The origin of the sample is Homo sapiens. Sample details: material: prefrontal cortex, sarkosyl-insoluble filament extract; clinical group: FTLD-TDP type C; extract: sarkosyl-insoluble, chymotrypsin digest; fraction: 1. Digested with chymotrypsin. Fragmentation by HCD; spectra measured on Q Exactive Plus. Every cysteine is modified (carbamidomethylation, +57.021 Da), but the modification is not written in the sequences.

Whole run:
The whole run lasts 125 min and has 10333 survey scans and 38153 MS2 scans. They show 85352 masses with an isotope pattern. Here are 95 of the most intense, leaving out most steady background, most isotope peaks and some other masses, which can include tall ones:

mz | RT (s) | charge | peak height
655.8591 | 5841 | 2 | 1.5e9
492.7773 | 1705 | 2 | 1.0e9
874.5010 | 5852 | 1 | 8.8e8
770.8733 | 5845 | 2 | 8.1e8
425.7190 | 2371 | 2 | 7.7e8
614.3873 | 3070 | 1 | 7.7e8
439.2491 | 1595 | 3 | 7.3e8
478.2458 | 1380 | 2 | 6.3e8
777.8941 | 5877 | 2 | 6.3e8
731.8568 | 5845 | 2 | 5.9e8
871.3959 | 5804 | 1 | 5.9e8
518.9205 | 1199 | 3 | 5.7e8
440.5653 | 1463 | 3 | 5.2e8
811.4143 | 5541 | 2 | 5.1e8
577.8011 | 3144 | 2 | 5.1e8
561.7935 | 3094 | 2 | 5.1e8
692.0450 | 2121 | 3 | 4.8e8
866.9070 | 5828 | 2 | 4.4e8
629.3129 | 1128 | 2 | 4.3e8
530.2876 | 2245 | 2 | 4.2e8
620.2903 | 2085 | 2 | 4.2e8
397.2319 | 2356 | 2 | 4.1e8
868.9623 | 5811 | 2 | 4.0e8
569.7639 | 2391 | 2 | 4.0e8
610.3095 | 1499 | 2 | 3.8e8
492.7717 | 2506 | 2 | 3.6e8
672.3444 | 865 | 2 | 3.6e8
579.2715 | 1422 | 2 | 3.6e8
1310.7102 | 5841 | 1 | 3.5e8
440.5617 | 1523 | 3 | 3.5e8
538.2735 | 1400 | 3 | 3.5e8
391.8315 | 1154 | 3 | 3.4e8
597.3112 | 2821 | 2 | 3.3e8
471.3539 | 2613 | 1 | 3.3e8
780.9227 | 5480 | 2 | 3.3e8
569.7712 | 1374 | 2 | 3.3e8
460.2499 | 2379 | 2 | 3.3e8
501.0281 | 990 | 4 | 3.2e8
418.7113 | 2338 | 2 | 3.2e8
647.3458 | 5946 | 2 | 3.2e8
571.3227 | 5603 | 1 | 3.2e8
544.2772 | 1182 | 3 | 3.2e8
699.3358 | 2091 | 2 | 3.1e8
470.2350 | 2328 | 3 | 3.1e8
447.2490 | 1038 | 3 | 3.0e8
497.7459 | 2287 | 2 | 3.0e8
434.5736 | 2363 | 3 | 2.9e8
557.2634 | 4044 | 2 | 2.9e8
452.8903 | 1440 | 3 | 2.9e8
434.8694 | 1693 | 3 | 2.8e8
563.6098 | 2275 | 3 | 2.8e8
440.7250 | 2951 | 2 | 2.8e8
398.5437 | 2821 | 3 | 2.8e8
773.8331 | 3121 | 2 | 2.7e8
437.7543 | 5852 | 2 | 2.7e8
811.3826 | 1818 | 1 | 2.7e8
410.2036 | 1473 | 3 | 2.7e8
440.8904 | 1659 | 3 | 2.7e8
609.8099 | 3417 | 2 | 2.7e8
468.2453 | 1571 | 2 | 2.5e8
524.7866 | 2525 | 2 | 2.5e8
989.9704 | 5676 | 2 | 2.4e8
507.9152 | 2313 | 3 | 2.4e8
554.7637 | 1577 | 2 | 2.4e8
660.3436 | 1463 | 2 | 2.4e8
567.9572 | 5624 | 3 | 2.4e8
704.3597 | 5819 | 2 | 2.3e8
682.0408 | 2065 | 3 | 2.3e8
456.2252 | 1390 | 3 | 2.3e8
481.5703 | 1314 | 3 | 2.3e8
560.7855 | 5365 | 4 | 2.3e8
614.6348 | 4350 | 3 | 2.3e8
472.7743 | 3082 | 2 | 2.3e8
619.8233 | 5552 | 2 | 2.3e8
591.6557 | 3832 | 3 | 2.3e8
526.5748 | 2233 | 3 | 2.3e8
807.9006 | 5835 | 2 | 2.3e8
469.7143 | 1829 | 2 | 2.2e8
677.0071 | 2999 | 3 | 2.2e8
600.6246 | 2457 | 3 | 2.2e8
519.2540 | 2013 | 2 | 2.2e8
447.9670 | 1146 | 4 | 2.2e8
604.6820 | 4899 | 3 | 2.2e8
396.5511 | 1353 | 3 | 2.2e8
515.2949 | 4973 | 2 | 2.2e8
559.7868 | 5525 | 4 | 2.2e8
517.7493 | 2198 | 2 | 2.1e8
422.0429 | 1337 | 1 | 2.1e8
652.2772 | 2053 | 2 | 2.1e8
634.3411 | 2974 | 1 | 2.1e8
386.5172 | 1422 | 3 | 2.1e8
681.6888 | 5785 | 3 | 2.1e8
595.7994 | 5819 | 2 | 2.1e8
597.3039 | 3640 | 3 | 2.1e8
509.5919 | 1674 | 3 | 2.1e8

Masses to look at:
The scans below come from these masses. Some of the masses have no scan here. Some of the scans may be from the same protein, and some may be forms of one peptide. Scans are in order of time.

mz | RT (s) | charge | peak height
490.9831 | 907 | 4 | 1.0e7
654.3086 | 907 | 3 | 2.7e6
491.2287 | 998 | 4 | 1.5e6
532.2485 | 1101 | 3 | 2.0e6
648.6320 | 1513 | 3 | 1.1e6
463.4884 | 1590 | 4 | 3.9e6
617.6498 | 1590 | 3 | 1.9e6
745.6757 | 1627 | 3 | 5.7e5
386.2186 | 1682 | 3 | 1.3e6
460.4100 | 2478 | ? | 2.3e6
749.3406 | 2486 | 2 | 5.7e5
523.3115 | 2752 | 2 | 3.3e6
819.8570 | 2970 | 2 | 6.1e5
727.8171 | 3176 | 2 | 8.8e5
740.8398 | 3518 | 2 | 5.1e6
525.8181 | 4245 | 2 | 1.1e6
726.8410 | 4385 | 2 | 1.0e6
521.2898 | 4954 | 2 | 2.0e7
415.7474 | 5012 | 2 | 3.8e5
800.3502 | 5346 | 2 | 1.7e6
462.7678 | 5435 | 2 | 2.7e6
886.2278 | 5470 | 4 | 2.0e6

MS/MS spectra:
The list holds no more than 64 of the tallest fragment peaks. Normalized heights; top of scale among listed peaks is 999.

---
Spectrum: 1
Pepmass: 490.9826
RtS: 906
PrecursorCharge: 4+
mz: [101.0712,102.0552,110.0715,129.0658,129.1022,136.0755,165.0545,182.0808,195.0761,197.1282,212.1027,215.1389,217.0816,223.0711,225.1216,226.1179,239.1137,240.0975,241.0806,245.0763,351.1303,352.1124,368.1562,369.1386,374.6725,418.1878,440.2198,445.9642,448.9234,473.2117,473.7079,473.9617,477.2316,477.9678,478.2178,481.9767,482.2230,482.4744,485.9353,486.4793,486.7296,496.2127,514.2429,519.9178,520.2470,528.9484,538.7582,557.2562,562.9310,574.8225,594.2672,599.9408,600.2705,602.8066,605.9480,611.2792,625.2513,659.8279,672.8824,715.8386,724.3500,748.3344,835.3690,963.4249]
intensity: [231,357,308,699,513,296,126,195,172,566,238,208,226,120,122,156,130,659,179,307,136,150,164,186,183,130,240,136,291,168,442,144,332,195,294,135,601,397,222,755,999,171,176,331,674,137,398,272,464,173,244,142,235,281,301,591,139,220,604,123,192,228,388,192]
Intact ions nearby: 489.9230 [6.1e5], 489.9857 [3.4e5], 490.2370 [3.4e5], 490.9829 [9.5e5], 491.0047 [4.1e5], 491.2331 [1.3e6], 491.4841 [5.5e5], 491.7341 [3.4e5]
Peak annotations: 101.0712 a1 | 102.0552 Imm-E | 110.0715 Imm-H | 136.0755 Imm-Y | 182.0808 y1 | 239.1137 b2-H2O | 240.0975 b2-NH3 | 368.1562 b3-H2O | 369.1386 b3-NH3 | 374.6725 y6 2+ | 418.1878 y7 2+ | 440.2198 y11 3+ | 473.2117 y8-H2O 2+ | 473.7079 y8-NH3 2+ | 486.4793 precursor-H2O 4+ | 486.7296 precursor-NH3 4+ | 496.2127 b4-H2O | 538.7582 y9 2+ | 602.8066 y10 2+ | 611.2792 y5 | 625.2513 b5-H2O | 659.8279 y11 2+ | 715.8386 y12-NH3 2+ | 724.3500 y12 2+ | 748.3344 y6 | 835.3690 y7 | 963.4249 y8
Candidate: QQEQENKIQSHSRGEY
Reliability: very strong, 99%
Source protein: Serine/threonine-protein phosphatase 2A 55 kDa regulatory subunit B alpha isoform (PPP2R2A, P63151)

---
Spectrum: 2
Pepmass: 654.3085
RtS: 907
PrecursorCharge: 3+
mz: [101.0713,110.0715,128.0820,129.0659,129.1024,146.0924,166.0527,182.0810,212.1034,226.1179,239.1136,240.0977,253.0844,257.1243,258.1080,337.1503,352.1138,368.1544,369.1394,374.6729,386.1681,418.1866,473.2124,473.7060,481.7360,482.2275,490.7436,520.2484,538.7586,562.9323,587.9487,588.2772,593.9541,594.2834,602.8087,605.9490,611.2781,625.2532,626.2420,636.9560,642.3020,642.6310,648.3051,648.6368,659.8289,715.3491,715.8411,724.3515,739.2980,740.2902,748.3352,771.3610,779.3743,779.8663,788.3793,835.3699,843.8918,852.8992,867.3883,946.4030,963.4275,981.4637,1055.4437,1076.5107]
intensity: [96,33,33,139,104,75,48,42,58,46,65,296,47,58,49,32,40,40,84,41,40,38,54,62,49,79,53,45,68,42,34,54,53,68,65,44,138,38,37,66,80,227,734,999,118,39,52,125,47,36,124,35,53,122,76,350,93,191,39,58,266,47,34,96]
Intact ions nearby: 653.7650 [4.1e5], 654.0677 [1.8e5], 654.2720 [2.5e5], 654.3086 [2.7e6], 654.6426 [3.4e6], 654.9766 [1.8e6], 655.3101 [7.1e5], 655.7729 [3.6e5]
The same neutral mass as scan 1, in a different charge state and at about the same time. Recurring here: that scan's y6 2+, y7, y7 2+, y8, y9 2+, y10 2+, y11 2+ and y12 2+.
Peak annotations: 101.0713 a1 | 110.0715 Imm-H | 182.0810 y1 | 239.1136 b2-H2O | 240.0977 b2-NH3 | 257.1243 b2 | 258.1080 int QE | 368.1544 b3-H2O | 369.1394 b3-NH3 | 374.6729 y6 2+ | 386.1681 b3 | 418.1866 y7 2+ | 473.2124 y8-H2O 2+ | 473.7060 y8-NH3 2+ | 490.7436 b8-H2O 2+ | 538.7586 y9 2+ | 602.8087 y10 2+ | 611.2781 y5 | 625.2532 b5-H2O | 626.2420 b5-NH3 | 648.3051 precursor-H2O 3+ | 648.6368 precursor-NH3 3+ | 659.8289 y11 2+ | 715.3491 y12-H2O 2+ | 715.8411 y12-NH3 2+ | 724.3515 y12 2+ | 739.2980 b6-H2O | 740.2902 b6-NH3 | 748.3352 y6 | 779.3743 y13-H2O 2+ | 779.8663 y13-NH3 2+ | 788.3793 y13 2+ | 835.3699 y7 | 843.8918 y14-H2O 2+ | 852.8992 y14 2+ | 867.3883 b7-H2O | 946.4030 y8-NH3 | 963.4275 y8 | 981.4637 b8-NH3 | 1076.5107 y9
Candidate: QQEQENKIQSHSRGEY
Reliability: very strong, 99%
Source protein: Serine/threonine-protein phosphatase 2A 55 kDa regulatory subunit B alpha isoform (PPP2R2A, P63151)

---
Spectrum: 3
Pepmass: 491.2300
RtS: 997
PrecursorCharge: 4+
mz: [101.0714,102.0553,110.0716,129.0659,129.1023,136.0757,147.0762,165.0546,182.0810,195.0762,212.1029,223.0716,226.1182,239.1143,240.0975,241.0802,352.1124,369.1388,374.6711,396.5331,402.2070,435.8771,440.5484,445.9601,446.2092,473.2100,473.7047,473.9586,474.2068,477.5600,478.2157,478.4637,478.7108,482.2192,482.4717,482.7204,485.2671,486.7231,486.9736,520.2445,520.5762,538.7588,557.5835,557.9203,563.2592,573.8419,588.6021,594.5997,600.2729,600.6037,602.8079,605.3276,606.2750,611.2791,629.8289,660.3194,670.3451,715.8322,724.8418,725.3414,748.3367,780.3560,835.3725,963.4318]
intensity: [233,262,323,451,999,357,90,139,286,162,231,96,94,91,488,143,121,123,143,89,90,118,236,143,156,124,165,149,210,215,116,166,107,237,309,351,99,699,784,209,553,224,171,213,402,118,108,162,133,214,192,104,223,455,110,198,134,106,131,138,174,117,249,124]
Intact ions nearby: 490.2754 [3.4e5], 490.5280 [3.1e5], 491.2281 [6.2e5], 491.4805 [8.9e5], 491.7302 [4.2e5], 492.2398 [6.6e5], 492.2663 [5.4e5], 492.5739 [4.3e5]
Compared with scan 2, the neutral mass is about 0.99 Da heavier. The peaks in common include that scan's y1, y5, y6, y6 2+, y7, y8, y9 2+ and y10 2+. Shifted by that mass, divided by the ion's charge: that scan's y11 2+ to 660.3194, y12 2+ to 724.8418.
Peak annotations: 101.0714 a1 | 102.0553 Imm-E | 110.0716 Imm-H | 136.0757 Imm-Y | 182.0810 y1 | 239.1143 b2-H2O | 240.0975 b2-NH3 | 369.1388 b3-NH3 | 374.6711 y6 2+ | 402.2070 y10 3+ | 440.5484 y11 3+ | 473.2100 y8-H2O 2+ | 473.7047 y8-NH3 2+ | 482.2192 y8 2+ | 486.7231 precursor-H2O 4+ | 486.9736 precursor-NH3 4+ | 538.7588 y9 2+ | 602.8079 y10 2+ | 611.2791 y5 | 660.3194 y11 2+ | 715.8322 y12-H2O 2+ | 724.8418 y12 2+ | 725.3414 y12 2+ iso1 | 748.3367 y6 | 780.3560 y13-NH3 2+ | 835.3725 y7 | 963.4318 y8
Candidate: QQEQEN[Deamidated]KIQSHSRGEY
Reliability: very strong, 98%
Source protein: Serine/threonine-protein phosphatase 2A 55 kDa regulatory subunit B alpha isoform (PPP2R2A, P63151)

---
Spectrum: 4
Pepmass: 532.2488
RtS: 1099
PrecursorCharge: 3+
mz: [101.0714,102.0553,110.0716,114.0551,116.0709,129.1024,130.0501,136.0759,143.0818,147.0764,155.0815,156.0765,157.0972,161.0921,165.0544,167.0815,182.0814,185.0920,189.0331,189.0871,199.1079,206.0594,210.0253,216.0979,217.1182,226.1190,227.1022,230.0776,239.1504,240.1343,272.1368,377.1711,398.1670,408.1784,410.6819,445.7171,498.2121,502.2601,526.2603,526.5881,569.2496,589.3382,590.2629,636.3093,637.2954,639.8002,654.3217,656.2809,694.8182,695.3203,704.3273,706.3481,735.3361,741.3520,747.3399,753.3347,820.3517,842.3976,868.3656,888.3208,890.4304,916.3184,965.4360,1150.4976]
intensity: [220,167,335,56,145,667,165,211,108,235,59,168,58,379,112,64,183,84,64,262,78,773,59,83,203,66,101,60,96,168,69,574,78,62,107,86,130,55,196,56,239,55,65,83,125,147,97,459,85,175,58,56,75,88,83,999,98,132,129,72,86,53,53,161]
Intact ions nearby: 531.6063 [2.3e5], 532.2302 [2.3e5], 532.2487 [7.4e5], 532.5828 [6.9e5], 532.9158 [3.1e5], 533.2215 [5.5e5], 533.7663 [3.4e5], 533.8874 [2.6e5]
Peak annotations: 101.0714 Imm-Q | 136.0759 Imm-Y | 155.0815 int GP | 157.0972 int PS-CO | 161.0921 a2 | 167.0815 int PS-H2O | 182.0814 y1 | 185.0920 int PS | 189.0871 b2 | 216.0979 int SQ | 226.1190 int PQ | 377.1711 y6 2+ | 398.1670 int GPQD | 498.2121 y3 | 502.2601 b5 | 569.2496 y4 | 639.8002 y11 2+ | 656.2809 y5 | 694.8182 y12-H2O 2+ | 695.3203 y12-NH3 2+ | 747.3399 y13 2+ | 753.3347 y6 | 842.3976 b8 | 868.3656 y7 | 1150.4976 y10
Candidate: TSQKGPQDPSACRY
Reliability: very strong, 99%
Source protein: Pseudouridylate synthase 1 homolog (PUS1, Q9Y606)

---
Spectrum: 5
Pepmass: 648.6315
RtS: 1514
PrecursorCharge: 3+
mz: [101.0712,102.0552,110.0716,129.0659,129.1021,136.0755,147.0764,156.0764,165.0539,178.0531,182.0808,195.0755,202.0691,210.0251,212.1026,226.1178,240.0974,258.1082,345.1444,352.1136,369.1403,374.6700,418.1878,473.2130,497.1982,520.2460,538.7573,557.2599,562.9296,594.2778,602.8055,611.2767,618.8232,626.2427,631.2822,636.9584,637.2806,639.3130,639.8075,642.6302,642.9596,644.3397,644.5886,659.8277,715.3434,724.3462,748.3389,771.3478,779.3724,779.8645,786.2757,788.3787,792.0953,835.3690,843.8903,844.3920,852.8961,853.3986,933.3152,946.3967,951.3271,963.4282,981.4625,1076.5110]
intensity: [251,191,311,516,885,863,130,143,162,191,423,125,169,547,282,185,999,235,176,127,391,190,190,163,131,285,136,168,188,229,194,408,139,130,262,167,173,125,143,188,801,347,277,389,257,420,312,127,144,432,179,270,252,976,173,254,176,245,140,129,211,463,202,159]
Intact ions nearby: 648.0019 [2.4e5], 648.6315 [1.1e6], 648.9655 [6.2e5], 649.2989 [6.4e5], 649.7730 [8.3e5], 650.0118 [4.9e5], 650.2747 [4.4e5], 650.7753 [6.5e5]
Compared with scan 1, this peptide measures about 17.03 Da lighter. Shared peaks include scan 1's y6 2+, y7, y7 2+, y8, y9 2+, y10 2+, y11 2+ and y12 2+.
Peak annotations: 101.0712 Imm-Q | 102.0552 Imm-E | 110.0716 Imm-H | 136.0755 Imm-Y | 182.0808 y1 | 212.1026 a2 | 240.0974 b2 | 258.1082 int QE | 352.1136 b3-NH3 | 369.1403 b3 | 374.6700 y6 2+ | 418.1878 y7 2+ | 473.2130 y8-H2O 2+ | 497.1982 b4 | 538.7573 y9 2+ | 602.8055 y10 2+ | 611.2767 y5 | 626.2427 b5 | 642.6302 precursor-H2O 3+ | 642.9596 precursor-NH3 3+ | 659.8277 y11 2+ | 715.3434 y12-H2O 2+ | 724.3462 y12 2+ | 748.3389 y6 | 779.3724 y13-H2O 2+ | 779.8645 b13-H2O 2+ | 788.3787 y13 2+ | 835.3690 y7 | 843.8903 y14-H2O 2+ | 844.3920 y14-NH3 2+ | 852.8961 y14 2+ | 853.3986 y14 2+ iso1 | 946.3967 y8-NH3 | 963.4282 y8 | 981.4625 b8 | 1076.5110 y9
Candidate: [Gln->pyro-Glu]-QQEQENKIQSHSRGEY
Reliability: very strong, 99%
Source protein: Serine/threonine-protein phosphatase 2A 55 kDa regulatory subunit B alpha isoform (PPP2R2A, P63151)

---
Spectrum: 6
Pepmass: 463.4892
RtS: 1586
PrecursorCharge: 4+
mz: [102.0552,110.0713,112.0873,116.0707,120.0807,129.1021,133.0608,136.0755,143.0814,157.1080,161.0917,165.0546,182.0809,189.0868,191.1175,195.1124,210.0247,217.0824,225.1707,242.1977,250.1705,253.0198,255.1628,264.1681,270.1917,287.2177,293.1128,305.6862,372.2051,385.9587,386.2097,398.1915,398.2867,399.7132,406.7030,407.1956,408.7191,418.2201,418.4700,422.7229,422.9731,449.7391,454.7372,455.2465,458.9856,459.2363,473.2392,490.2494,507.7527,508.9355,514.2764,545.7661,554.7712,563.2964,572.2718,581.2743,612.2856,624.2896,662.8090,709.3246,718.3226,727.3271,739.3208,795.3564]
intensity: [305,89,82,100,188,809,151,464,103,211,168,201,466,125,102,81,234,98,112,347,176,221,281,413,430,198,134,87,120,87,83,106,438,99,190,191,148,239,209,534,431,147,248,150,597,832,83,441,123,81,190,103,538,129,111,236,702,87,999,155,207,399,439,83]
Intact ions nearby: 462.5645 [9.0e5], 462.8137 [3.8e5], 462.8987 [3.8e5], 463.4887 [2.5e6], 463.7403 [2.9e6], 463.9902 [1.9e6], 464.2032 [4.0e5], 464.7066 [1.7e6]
Peak annotations: 102.0552 Imm-E | 112.0873 Imm-R-NH3 | 136.0755 Imm-Y | 182.0809 y1 | 189.0868 int TD-CO | 217.0824 int TD | 242.1977 a2 | 255.1628 b4-H2O 2+ | 264.1681 b4 2+ | 270.1917 b2 | 293.1128 y2-H2O | 305.6862 b5-H2O 2+ | 372.2051 b6 2+ | 386.2097 b9 3+ | 398.2867 b3 | 458.9856 precursor-H2O 4+ | 459.2363 precursor-NH3 4+ | 490.2494 y7 2+ | 514.2764 b12 3+ | 545.7661 y8-H2O 2+ | 554.7712 y8 2+ | 612.2856 y9 2+ | 662.8090 y10 2+ | 718.3226 y11-H2O 2+ | 727.3271 y11 2+
Candidate: RIKETDEQRLRDEY
Reliability: very strong, 99%
Source protein: General transcription and DNA repair factor IIH helicase subunit XPD (ERCC2, P18074)

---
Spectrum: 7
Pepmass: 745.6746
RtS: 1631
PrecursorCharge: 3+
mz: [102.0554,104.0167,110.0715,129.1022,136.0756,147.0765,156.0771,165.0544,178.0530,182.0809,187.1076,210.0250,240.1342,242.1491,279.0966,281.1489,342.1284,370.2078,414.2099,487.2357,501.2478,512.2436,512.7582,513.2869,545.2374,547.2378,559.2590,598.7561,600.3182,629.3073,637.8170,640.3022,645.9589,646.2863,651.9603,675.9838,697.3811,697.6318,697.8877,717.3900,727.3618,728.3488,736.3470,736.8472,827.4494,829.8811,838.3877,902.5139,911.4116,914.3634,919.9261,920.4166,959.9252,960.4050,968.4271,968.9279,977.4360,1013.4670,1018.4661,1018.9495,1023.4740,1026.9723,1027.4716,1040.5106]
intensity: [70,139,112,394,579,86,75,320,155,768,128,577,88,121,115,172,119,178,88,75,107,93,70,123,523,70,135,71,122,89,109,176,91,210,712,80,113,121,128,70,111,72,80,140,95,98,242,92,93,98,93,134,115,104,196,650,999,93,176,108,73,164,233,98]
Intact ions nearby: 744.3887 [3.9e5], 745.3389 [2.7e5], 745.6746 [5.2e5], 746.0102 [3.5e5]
Peak annotations: 102.0554 Imm-E | 110.0715 Imm-H | 136.0756 Imm-Y | 182.0809 y1 | 279.0966 int YD | 281.1489 y2 | 414.2099 b3 | 512.2436 b9-NH3 2+ | 629.3073 b11-NH3 2+ | 637.8170 b11 2+ | 640.3022 b5 | 736.3470 b13-H2O 2+ | 736.8472 b13-NH3 2+ | 829.8811 b15-NH3 2+ | 838.3877 b15 2+ | 911.4116 b16-NH3 2+ | 919.9261 b16 2+ | 960.4050 y8 | 968.4271 b17-H2O 2+ | 968.9279 b17-NH3 2+ | 977.4360 b17 2+ | 1018.4661 b18-NH3 2+ | 1023.4740 b9-NH3 | 1026.9723 b18 2+ | 1027.4716 b18 2+ iso1 | 1040.5106 b9
Candidate: QREPESKNAPHSQGEYDVY picked at isotope +1
Reliability: strong, 90%
Source protein: Serine/threonine-protein phosphatase 2A 55 kDa regulatory subunit B gamma isoform (PPP2R2C, Q9Y2T4)

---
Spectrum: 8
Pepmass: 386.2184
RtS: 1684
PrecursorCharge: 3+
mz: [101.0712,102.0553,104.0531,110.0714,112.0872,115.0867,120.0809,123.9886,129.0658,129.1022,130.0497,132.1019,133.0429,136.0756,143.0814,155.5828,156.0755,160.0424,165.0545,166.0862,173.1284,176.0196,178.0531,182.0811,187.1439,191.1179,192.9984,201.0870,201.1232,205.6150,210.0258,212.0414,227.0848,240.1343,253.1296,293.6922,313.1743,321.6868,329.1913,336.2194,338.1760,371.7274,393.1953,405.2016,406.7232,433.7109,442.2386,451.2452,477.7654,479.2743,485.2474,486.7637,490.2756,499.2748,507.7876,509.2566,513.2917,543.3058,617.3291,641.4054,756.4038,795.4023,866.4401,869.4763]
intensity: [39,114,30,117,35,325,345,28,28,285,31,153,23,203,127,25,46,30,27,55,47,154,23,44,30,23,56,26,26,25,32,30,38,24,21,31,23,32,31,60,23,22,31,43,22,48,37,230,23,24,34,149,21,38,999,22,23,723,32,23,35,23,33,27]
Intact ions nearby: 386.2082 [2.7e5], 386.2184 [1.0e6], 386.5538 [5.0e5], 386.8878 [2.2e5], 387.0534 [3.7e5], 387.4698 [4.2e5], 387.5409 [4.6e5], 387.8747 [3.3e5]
Peak annotations: 101.0712 int AG-CO | 102.0553 Imm-E | 112.0872 Imm-R-NH3 | 115.0867 a2 | 129.0658 int AG | 132.1019 y1 | 143.0814 b2 | 201.0870 int EA | 253.1296 b4-H2O | 479.2743 y8 2+ | 499.2748 y9-NH3 2+ | 507.7876 y9 2+ | 543.3058 y10 2+ | 617.3291 y5 | 756.4038 y6-NH3 | 869.4763 y7-NH3
Candidate: AAGALREREAL
Reliability: very strong, 99%
Source protein: Megakaryocyte-associated tyrosine-protein kinase (MATK, P42679)

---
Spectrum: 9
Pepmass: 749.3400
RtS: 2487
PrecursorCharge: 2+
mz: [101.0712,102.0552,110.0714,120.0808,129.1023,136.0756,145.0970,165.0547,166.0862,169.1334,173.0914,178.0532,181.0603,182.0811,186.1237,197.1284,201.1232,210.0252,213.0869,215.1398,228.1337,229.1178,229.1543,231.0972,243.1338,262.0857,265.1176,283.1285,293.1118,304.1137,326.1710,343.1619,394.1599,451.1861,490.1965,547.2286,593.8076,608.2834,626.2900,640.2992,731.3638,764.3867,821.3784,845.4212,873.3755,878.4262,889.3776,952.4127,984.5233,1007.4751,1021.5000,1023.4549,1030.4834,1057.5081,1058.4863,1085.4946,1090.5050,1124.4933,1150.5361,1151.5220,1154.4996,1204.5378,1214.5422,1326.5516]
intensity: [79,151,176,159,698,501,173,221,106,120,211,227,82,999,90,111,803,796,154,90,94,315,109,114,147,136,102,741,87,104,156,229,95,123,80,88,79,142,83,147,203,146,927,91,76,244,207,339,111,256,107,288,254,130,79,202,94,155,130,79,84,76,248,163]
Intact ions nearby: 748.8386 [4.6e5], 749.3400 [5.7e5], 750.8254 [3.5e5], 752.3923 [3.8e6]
Peak annotations: 102.0552 Imm-E | 136.0756 Imm-Y | 182.0811 y1 | 201.1232 a2 | 229.1178 b2 | 265.1176 y2-H2O | 283.1285 y2 | 326.1710 int PVE | 343.1619 b3 | 394.1599 y3-H2O | 490.1965 b4 | 547.2286 int M[Oxidation]ENR | 608.2834 y5 | 764.3867 y6 | 878.4262 y7 | 889.3776 b7 | 1007.4751 y8 | 1021.5000 b9-CH4SO | 1057.5081 a9 | 1085.4946 b9 | 1090.5050 y9-CH4SO | 1150.5361 b10-CH4SO | 1154.4996 y9 | 1214.5422 b10
Candidate: DLNM[Oxidation]ENRPVETY picked at isotope +1
Reliability: very strong, 99%
Source protein: Serine/threonine-protein phosphatase 2A 55 kDa regulatory subunit B alpha isoform (PPP2R2A, P63151)

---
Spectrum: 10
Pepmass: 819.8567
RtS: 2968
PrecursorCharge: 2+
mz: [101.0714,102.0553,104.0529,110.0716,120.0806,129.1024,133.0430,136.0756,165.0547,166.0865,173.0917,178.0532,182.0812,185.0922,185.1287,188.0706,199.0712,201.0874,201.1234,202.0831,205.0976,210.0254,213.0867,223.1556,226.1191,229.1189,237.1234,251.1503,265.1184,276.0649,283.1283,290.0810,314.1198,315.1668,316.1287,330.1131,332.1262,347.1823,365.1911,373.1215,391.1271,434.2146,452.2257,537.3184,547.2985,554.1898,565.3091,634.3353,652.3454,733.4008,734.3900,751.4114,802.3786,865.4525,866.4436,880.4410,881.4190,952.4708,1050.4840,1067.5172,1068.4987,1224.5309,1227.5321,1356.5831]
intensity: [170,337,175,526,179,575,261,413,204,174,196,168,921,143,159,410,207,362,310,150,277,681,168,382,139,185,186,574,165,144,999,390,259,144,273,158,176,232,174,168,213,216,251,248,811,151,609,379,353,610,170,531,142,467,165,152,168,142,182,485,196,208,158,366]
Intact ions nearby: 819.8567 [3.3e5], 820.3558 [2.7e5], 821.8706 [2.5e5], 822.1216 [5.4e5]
Peak annotations: 102.0553 Imm-E | 110.0716 Imm-H | 133.0430 Imm-C(cam) | 136.0756 Imm-Y | 182.0812 y1 | 201.1234 int SI | 202.0831 int NS | 223.1556 a2 | 251.1503 b2 | 265.1184 y2-H2O | 276.0649 int DC | 283.1283 y2 | 290.0810 int CE | 315.1668 int INS | 347.1823 b3-H2O | 365.1911 b3 | 391.1271 int CET | 434.2146 b4-H2O | 452.2257 b4 | 537.3184 a5 | 547.2985 b5-H2O | 554.1898 y4-H2O | 565.3091 b5 | 634.3353 b6-H2O | 652.3454 b6 | 733.4008 b7-H2O | 734.3900 b7-NH3 | 751.4114 b7 | 865.4525 b8 | 1050.4840 b10-NH3 | 1067.5172 b10 | 1227.5321 b11 | 1356.5831 b12
Candidate: HINSISVNSDCETY
Reliability: very strong, 99%
Source protein: Serine/threonine-protein phosphatase 2A 55 kDa regulatory subunit B gamma isoform (PPP2R2C, Q9Y2T4)

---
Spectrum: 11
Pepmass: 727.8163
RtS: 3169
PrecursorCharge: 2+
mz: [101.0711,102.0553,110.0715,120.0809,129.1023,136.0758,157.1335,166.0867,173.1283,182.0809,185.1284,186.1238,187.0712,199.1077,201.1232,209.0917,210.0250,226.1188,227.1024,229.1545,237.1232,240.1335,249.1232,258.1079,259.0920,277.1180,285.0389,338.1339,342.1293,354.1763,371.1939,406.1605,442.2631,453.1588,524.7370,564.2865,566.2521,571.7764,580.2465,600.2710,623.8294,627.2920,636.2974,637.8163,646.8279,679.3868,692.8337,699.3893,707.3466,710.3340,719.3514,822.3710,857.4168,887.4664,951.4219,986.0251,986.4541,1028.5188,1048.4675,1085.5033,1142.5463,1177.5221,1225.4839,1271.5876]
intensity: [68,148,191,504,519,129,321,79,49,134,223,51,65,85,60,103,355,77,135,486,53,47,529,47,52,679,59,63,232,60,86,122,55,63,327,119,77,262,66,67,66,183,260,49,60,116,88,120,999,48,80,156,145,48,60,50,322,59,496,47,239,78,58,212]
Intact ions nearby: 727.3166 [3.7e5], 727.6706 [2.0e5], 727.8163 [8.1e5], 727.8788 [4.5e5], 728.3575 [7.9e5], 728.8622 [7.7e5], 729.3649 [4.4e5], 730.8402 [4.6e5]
Peak annotations: 102.0553 Imm-E | 120.0809 Imm-F | 166.0867 y1 | 249.1232 a2 | 277.1180 b2 | 342.1293 int PED | 354.1763 y6 2+ | 406.1605 b3 | 524.7370 y9 2+ | 707.3466 y6 | 822.3710 y7 | 951.4219 y8 | 1048.4675 y9 | 1177.5221 y10
Candidate: FEEPEDPSNRSF picked at isotope +1
Reliability: very strong, 99%
Source protein: Serine/threonine-protein phosphatase 2A 55 kDa regulatory subunit B alpha isoform (PPP2R2A, P63151) (or a close relative)

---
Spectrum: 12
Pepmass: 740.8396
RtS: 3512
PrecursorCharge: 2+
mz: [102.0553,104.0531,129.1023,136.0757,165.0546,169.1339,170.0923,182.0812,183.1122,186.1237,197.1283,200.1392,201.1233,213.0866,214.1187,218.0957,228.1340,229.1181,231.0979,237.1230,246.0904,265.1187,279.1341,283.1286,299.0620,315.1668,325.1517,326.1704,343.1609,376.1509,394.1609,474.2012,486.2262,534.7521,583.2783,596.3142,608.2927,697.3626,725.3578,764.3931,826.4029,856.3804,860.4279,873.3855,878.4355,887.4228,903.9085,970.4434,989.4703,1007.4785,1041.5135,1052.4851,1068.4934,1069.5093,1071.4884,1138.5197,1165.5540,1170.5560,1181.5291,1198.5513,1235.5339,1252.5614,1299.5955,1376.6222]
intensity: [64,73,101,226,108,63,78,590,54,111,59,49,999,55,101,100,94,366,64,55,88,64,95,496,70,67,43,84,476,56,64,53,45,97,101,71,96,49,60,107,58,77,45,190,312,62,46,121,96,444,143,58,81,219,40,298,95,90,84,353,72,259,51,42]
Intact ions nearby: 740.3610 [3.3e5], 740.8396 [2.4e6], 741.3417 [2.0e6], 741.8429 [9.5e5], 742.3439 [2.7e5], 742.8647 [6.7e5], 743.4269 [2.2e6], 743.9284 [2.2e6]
Peak annotations: 102.0553 Imm-E | 104.0531 Imm-M | 136.0757 Imm-Y | 169.1339 int PV-CO | 182.0812 y1 | 197.1283 int PV | 200.1392 int LN-CO | 201.1233 a2 | 213.0866 int ET-H2O | 218.0957 int NM-CO | 228.1340 int LN | 229.1181 b2 | 231.0979 int ET | 246.0904 int NM | 265.1187 y2-H2O | 283.1286 y2 | 315.1668 a3 | 325.1517 b3-H2O | 326.1704 int PVE | 343.1609 b3 | 394.1609 y3-H2O | 474.2012 b4 | 608.2927 y5 | 764.3931 y6 | 860.4279 y7-H2O | 873.3855 b7 | 878.4355 y7 | 970.4434 b8 | 989.4703 y8-H2O | 1007.4785 y8 | 1041.5135 a9 | 1052.4851 b9-NH3 | 1069.5093 b9 | 1138.5197 y9 | 1170.5560 a10 | 1181.5291 b10-NH3 | 1198.5513 b10 | 1235.5339 y10-NH3 | 1252.5614 y10 | 1299.5955 b11
Candidate: DLNMENRPVETY
Reliability: very strong, 99%
Source protein: Serine/threonine-protein phosphatase 2A 55 kDa regulatory subunit B alpha isoform (PPP2R2A, P63151)

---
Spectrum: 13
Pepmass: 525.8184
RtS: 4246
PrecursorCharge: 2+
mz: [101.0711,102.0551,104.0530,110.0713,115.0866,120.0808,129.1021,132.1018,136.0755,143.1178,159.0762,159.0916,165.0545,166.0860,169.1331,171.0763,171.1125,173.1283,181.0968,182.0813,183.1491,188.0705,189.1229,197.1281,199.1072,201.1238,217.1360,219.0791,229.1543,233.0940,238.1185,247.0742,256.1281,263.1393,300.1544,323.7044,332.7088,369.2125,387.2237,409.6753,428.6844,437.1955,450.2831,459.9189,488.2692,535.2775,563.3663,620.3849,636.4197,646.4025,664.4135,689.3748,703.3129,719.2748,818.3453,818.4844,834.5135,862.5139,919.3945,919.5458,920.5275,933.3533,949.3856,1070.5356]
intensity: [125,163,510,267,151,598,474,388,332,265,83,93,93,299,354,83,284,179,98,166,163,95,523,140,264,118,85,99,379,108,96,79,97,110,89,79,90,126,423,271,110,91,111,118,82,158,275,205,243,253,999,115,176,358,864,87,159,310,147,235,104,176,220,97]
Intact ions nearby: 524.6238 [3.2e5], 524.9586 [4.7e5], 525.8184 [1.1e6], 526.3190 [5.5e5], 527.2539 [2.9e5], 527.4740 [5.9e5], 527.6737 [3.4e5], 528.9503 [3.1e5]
Peak annotations: 132.1018 y1 | 171.1125 y2-H2O | 189.1229 y2 | 238.1185 int PTG-H2O | 256.1281 int PTG | 300.1544 int TPT | 323.7044 b6-H2O 2+ | 332.7088 b6 2+ | 369.2125 y4-H2O | 387.2237 y4 | 450.2831 b4 | 488.2692 y5 | 563.3663 b5 | 636.4197 a6 | 646.4025 b6-H2O | 664.4135 b6 | 834.5135 a8 | 862.5139 b8
Candidate: RPPVLTPTGL
Reliability: very strong, 99%
Source protein: RIMS-binding protein 2 (RIMBP2, O15034)

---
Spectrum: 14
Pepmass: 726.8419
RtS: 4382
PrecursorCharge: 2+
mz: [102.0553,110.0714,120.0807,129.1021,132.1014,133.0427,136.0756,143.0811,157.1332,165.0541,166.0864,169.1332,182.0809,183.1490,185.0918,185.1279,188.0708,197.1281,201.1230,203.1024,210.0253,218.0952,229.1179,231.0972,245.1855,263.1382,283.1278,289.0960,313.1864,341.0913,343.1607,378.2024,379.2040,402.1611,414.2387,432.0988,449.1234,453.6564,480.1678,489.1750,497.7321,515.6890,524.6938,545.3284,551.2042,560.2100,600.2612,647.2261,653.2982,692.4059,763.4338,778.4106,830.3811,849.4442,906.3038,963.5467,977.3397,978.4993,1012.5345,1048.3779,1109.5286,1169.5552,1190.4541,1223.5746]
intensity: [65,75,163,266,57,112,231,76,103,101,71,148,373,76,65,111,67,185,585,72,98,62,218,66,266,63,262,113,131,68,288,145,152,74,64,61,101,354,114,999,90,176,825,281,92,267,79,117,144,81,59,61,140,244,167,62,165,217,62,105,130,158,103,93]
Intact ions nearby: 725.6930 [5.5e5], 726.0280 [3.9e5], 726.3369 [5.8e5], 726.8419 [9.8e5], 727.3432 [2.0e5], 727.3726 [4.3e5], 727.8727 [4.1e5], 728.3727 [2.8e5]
Peak annotations: 102.0553 Imm-E | 136.0756 Imm-Y | 182.0809 y1 | 201.1230 a2 | 229.1179 b2 | 283.1278 y2 | 343.1607 b3 | 778.4106 y6 | 830.3811 b7 | 849.4442 y7 | 1109.5286 y9 | 1169.5552 b10 | 1223.5746 y10
Candidate: DLNMEARPIETY picked at isotope +1
Reliability: strong, 90%
Source protein: Serine/threonine-protein phosphatase 2A 55 kDa regulatory subunit B gamma isoform (PPP2R2C, Q9Y2T4)

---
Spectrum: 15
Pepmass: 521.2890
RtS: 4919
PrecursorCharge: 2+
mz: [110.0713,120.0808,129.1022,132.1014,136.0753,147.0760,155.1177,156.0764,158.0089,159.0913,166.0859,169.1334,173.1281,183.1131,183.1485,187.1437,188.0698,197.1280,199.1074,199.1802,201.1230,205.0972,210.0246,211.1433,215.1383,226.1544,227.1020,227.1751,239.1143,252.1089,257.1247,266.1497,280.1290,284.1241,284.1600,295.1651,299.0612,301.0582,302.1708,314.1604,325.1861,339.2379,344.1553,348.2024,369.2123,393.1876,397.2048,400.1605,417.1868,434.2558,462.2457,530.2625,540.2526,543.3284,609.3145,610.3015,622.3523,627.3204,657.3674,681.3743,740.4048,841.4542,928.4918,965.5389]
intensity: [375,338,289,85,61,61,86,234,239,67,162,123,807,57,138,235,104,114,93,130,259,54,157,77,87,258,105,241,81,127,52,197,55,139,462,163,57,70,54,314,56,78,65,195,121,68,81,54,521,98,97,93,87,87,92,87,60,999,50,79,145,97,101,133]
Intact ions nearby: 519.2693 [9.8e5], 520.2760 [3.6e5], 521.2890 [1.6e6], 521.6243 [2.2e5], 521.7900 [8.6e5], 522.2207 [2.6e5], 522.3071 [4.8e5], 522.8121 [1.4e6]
Peak annotations: 110.0713 Imm-H | 120.0808 Imm-F | 166.0859 y1 | 173.1281 a2 | 183.1131 b2-H2O | 183.1485 int LP-CO | 187.1437 int TL-CO | 197.1280 int TL-H2O | 201.1230 b2 | 211.1433 int LP | 215.1383 int TL | 252.1089 int HN | 257.1247 y4-NH3 2+ | 280.1290 y2 | 284.1600 b3-H2O | 302.1708 b3 | 314.1604 y5 2+ | 348.2024 int PIH | 400.1605 y3-NH3 | 417.1868 y3 | 462.2457 int PIHN | 530.2625 y4 | 610.3015 y5-NH3 | 627.3204 y5 | 740.4048 y6 | 841.4542 y7 | 928.4918 y8
Candidate: LSTLPIHNF
Reliability: very strong, 99%
Source protein: Pseudouridylate synthase 1 homolog (PUS1, Q9Y606)

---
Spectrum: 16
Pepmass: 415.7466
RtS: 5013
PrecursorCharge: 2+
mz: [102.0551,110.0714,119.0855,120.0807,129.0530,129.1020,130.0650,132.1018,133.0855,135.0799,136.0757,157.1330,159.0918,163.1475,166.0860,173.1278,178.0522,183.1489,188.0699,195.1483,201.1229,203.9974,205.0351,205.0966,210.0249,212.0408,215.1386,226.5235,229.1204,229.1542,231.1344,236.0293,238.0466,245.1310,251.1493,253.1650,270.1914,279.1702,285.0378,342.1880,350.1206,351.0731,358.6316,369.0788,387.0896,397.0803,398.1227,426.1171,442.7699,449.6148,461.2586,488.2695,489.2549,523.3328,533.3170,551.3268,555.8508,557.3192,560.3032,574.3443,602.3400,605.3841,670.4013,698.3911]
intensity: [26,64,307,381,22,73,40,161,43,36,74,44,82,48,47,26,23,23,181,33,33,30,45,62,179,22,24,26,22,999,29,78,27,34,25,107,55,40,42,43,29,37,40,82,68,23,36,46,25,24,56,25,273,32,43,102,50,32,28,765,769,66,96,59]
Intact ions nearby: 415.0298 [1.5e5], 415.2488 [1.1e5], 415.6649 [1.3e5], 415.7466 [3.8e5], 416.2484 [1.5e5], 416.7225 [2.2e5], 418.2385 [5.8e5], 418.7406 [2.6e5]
Peak annotations: 120.0807 Imm-F | 132.1018 y1 | 205.0966 int GF | 229.1542 y2 | 245.1310 b4 2+ | 342.1880 b3 | 461.2586 a4 | 489.2549 b4 | 574.3443 a5 | 602.3400 b5
Candidate: RQGFLPL
Reliability: weak, 60%
Next best: something unlisted (weak, 40%)
Source protein: RIMS-binding protein 2 (RIMBP2, O15034), if the peptide is right

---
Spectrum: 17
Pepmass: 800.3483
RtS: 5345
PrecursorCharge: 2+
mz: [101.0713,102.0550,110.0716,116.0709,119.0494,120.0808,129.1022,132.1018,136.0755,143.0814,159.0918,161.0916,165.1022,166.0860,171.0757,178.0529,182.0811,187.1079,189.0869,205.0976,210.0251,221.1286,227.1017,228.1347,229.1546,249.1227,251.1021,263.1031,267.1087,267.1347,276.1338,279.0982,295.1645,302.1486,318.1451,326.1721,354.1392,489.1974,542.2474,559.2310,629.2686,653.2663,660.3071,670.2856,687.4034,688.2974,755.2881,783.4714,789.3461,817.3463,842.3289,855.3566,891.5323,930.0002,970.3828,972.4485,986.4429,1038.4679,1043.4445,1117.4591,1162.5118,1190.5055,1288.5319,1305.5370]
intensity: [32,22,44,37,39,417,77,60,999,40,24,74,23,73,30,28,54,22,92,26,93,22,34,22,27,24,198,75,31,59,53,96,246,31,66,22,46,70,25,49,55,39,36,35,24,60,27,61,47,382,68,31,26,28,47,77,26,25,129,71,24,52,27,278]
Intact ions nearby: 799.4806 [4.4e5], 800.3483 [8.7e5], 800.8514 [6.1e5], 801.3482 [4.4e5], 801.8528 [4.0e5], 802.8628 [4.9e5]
Peak annotations: 101.0713 Imm-Q | 102.0550 Imm-E | 110.0716 Imm-H | 120.0808 Imm-F | 132.1018 y1 | 136.0755 Imm-Y | 161.0916 a2 | 171.0757 b2-H2O | 189.0869 b2 | 221.1286 int TF-CO | 227.1017 int EP | 249.1227 int TF | 251.1021 int DY-CO | 263.1031 int FD | 267.1087 int HE | 276.1338 int FQ | 279.0982 int DY | 295.1645 y2 | 318.1451 b3-H2O | 354.1392 int SHE | 489.1974 int PEFD | 653.2663 b11 2+ | 660.3071 a6 | 688.2974 b6 | 789.3461 a7 | 817.3463 b7 | 1043.4445 b9 | 1162.5118 a10 | 1190.5055 b10 | 1305.5370 b11
Candidate: STFQSHEPEFDYL
Reliability: very strong, 99%
Source protein: Serine/threonine-protein phosphatase 2A 55 kDa regulatory subunit B alpha isoform (PPP2R2A, P63151) (or a close relative)

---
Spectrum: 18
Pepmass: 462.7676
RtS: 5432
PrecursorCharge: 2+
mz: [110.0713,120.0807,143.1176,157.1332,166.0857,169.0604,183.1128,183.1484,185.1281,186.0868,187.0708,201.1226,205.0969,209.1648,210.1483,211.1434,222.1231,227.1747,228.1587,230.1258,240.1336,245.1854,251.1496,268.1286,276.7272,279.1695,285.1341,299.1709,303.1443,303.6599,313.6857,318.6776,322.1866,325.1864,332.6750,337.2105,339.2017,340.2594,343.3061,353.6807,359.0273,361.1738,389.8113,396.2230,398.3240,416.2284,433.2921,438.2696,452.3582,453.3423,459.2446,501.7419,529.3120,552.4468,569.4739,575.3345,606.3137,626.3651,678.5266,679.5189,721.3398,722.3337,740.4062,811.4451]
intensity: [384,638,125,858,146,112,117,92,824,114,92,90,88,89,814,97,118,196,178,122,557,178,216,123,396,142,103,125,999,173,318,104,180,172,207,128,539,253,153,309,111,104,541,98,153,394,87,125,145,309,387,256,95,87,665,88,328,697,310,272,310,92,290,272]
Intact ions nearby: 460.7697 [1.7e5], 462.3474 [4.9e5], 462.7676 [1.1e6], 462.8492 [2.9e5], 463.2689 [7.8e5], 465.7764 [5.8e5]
Peak annotations: 110.0713 Imm-H | 120.0807 Imm-F | 157.1332 a2 | 166.0857 y1 | 185.1281 b2 | 285.1341 y2-H2O | 299.1709 b3 | 303.1443 y2 | 313.6857 y5 2+ | 325.1864 int NPI | 396.2230 b4 | 416.2284 y3 | 438.2696 int NPIL | 529.3120 y4 | 626.3651 y5 | 740.4062 y6 | 811.4451 y7
Candidate: IANPILHF
Reliability: very strong, 99%
Source protein: General transcription and DNA repair factor IIH helicase subunit XPD (ERCC2, P18074)

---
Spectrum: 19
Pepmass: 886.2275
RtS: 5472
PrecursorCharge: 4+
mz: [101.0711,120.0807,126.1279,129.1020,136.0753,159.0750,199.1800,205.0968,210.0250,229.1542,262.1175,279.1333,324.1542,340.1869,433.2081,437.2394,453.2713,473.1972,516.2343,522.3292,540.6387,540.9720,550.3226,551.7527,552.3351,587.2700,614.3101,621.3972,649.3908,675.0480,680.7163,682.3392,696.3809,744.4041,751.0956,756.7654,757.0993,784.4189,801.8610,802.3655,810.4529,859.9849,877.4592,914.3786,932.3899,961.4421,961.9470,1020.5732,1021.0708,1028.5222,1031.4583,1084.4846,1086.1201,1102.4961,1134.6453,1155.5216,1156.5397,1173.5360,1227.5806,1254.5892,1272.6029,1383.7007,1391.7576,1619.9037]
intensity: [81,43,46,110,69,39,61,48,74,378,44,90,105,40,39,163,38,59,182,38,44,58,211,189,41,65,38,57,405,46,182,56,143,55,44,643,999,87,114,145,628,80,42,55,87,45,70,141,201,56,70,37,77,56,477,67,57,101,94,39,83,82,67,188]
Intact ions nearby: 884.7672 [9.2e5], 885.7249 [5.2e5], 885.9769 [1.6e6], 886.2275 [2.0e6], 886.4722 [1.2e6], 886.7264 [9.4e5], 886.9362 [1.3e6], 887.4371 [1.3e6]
Peak annotations: 101.0711 Imm-Q | 159.0750 b2 | 229.1542 y2 | 324.1542 int PPE | 340.1869 int PEL | 437.2394 int PPEL | 453.2713 int PELL | 473.1972 b5 | 540.6387 y15 3+ | 540.9720 y15 3+ iso1 | 550.3226 int PPELL | 552.3351 int PELLV | 649.3908 int PPELLV | 756.7654 y21 3+ | 757.0993 y21 3+ iso1 | 810.4529 y15 2+ | 859.9849 y16 2+ | 914.3786 b10-H2O | 932.3899 b10 | 1031.4583 b11 | 1084.4846 b12-H2O | 1086.1201 y20 2+ | 1102.4961 b12 | 1134.6453 y21 2+ | 1155.5216 b13-H2O | 1173.5360 b13 | 1254.5892 b14-H2O | 1272.6029 b14 | 1619.9037 y15
Candidate: SAQGESVDSAVAAVPPELLVPPTPHPRPAPQSKPL picked at isotope +2
Reliability: strong, 90%
Source protein: RIMS-binding protein 2 (RIMBP2, O15034)

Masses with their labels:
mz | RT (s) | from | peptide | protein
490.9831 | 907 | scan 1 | QQEQENKIQSHSRGEY | PPP2R2A
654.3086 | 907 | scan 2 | QQEQENKIQSHSRGEY | PPP2R2A
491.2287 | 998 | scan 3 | QQEQEN[Deamidated]KIQSHSRGEY | PPP2R2A
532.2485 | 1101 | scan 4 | TSQKGPQDPSACRY | PUS1
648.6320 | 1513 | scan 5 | [Gln->pyro-Glu]-QQEQENKIQSHSRGEY | PPP2R2A
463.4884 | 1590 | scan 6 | RIKETDEQRLRDEY | ERCC2
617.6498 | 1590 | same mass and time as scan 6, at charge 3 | RIKETDEQRLRDEY | ERCC2
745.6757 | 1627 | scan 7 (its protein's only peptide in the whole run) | QREPESKNAPHSQGEYDVY picked at isotope +1 | PPP2R2C (rests on one peptide)
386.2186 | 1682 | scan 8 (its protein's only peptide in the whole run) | AAGALREREAL | MATK (rests on one peptide)
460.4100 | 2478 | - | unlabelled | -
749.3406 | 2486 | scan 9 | DLNM[Oxidation]ENRPVETY picked at isotope +1 | PPP2R2A
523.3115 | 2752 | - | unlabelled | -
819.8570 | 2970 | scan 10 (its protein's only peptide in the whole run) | HINSISVNSDCETY | PPP2R2C (rests on one peptide)
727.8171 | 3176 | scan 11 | FEEPEDPSNRSF picked at isotope +1 | PPP2R2A (or a close relative)
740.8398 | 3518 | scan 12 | DLNMENRPVETY | PPP2R2A
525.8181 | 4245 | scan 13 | RPPVLTPTGL | RIMBP2
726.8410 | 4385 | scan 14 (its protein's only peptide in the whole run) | DLNMEARPIETY picked at isotope +1 | PPP2R2C (rests on one peptide)
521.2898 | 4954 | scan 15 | LSTLPIHNF | PUS1
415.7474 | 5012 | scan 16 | RQGFLPL (uncertain) | RIMBP2, if the peptide is right
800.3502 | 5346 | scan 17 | STFQSHEPEFDYL | PPP2R2A (or a close relative)
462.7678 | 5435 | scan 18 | IANPILHF | ERCC2
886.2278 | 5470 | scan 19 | SAQGESVDSAVAAVPPELLVPPTPHPRPAPQSKPL picked at isotope +2 | RIMBP2

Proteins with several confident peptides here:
- Scans 1, 2, 3, 5, 9, 11, 12 and 17: 4 peptides of Serine/threonine-protein phosphatase 2A 55 kDa regulatory subunit B alpha isoform (PPP2R2A, P63151). These scans cover residues 56-71, 75-87, 269-280 and 312-323 of its 447 residues. 2 of the peptides could also come from a close relative.
- Scans 4 and 15: 2 peptides of Pseudouridylate synthase 1 homolog (PUS1, Q9Y606). These scans cover residues 249-262 and 391-399 of its 427 residues.
- Scans 6 and 18: 2 peptides of General transcription and DNA repair factor IIH helicase subunit XPD (ERCC2, P18074). These scans cover residues 272-285 and 428-435 of its 760 residues.
- Scans 7, 10 and 14: 3 peptides of Serine/threonine-protein phosphatase 2A 55 kDa regulatory subunit B gamma isoform (PPP2R2C, Q9Y2T4). These scans cover residues 52-70, 175-188 and 308-319 of its 447 residues.
- Scans 13 and 19: 2 peptides of RIMS-binding protein 2 (RIMBP2, O15034). These scans cover residues 509-518 and 568-602 of its 1052 residues. Scan 16 may belong here too.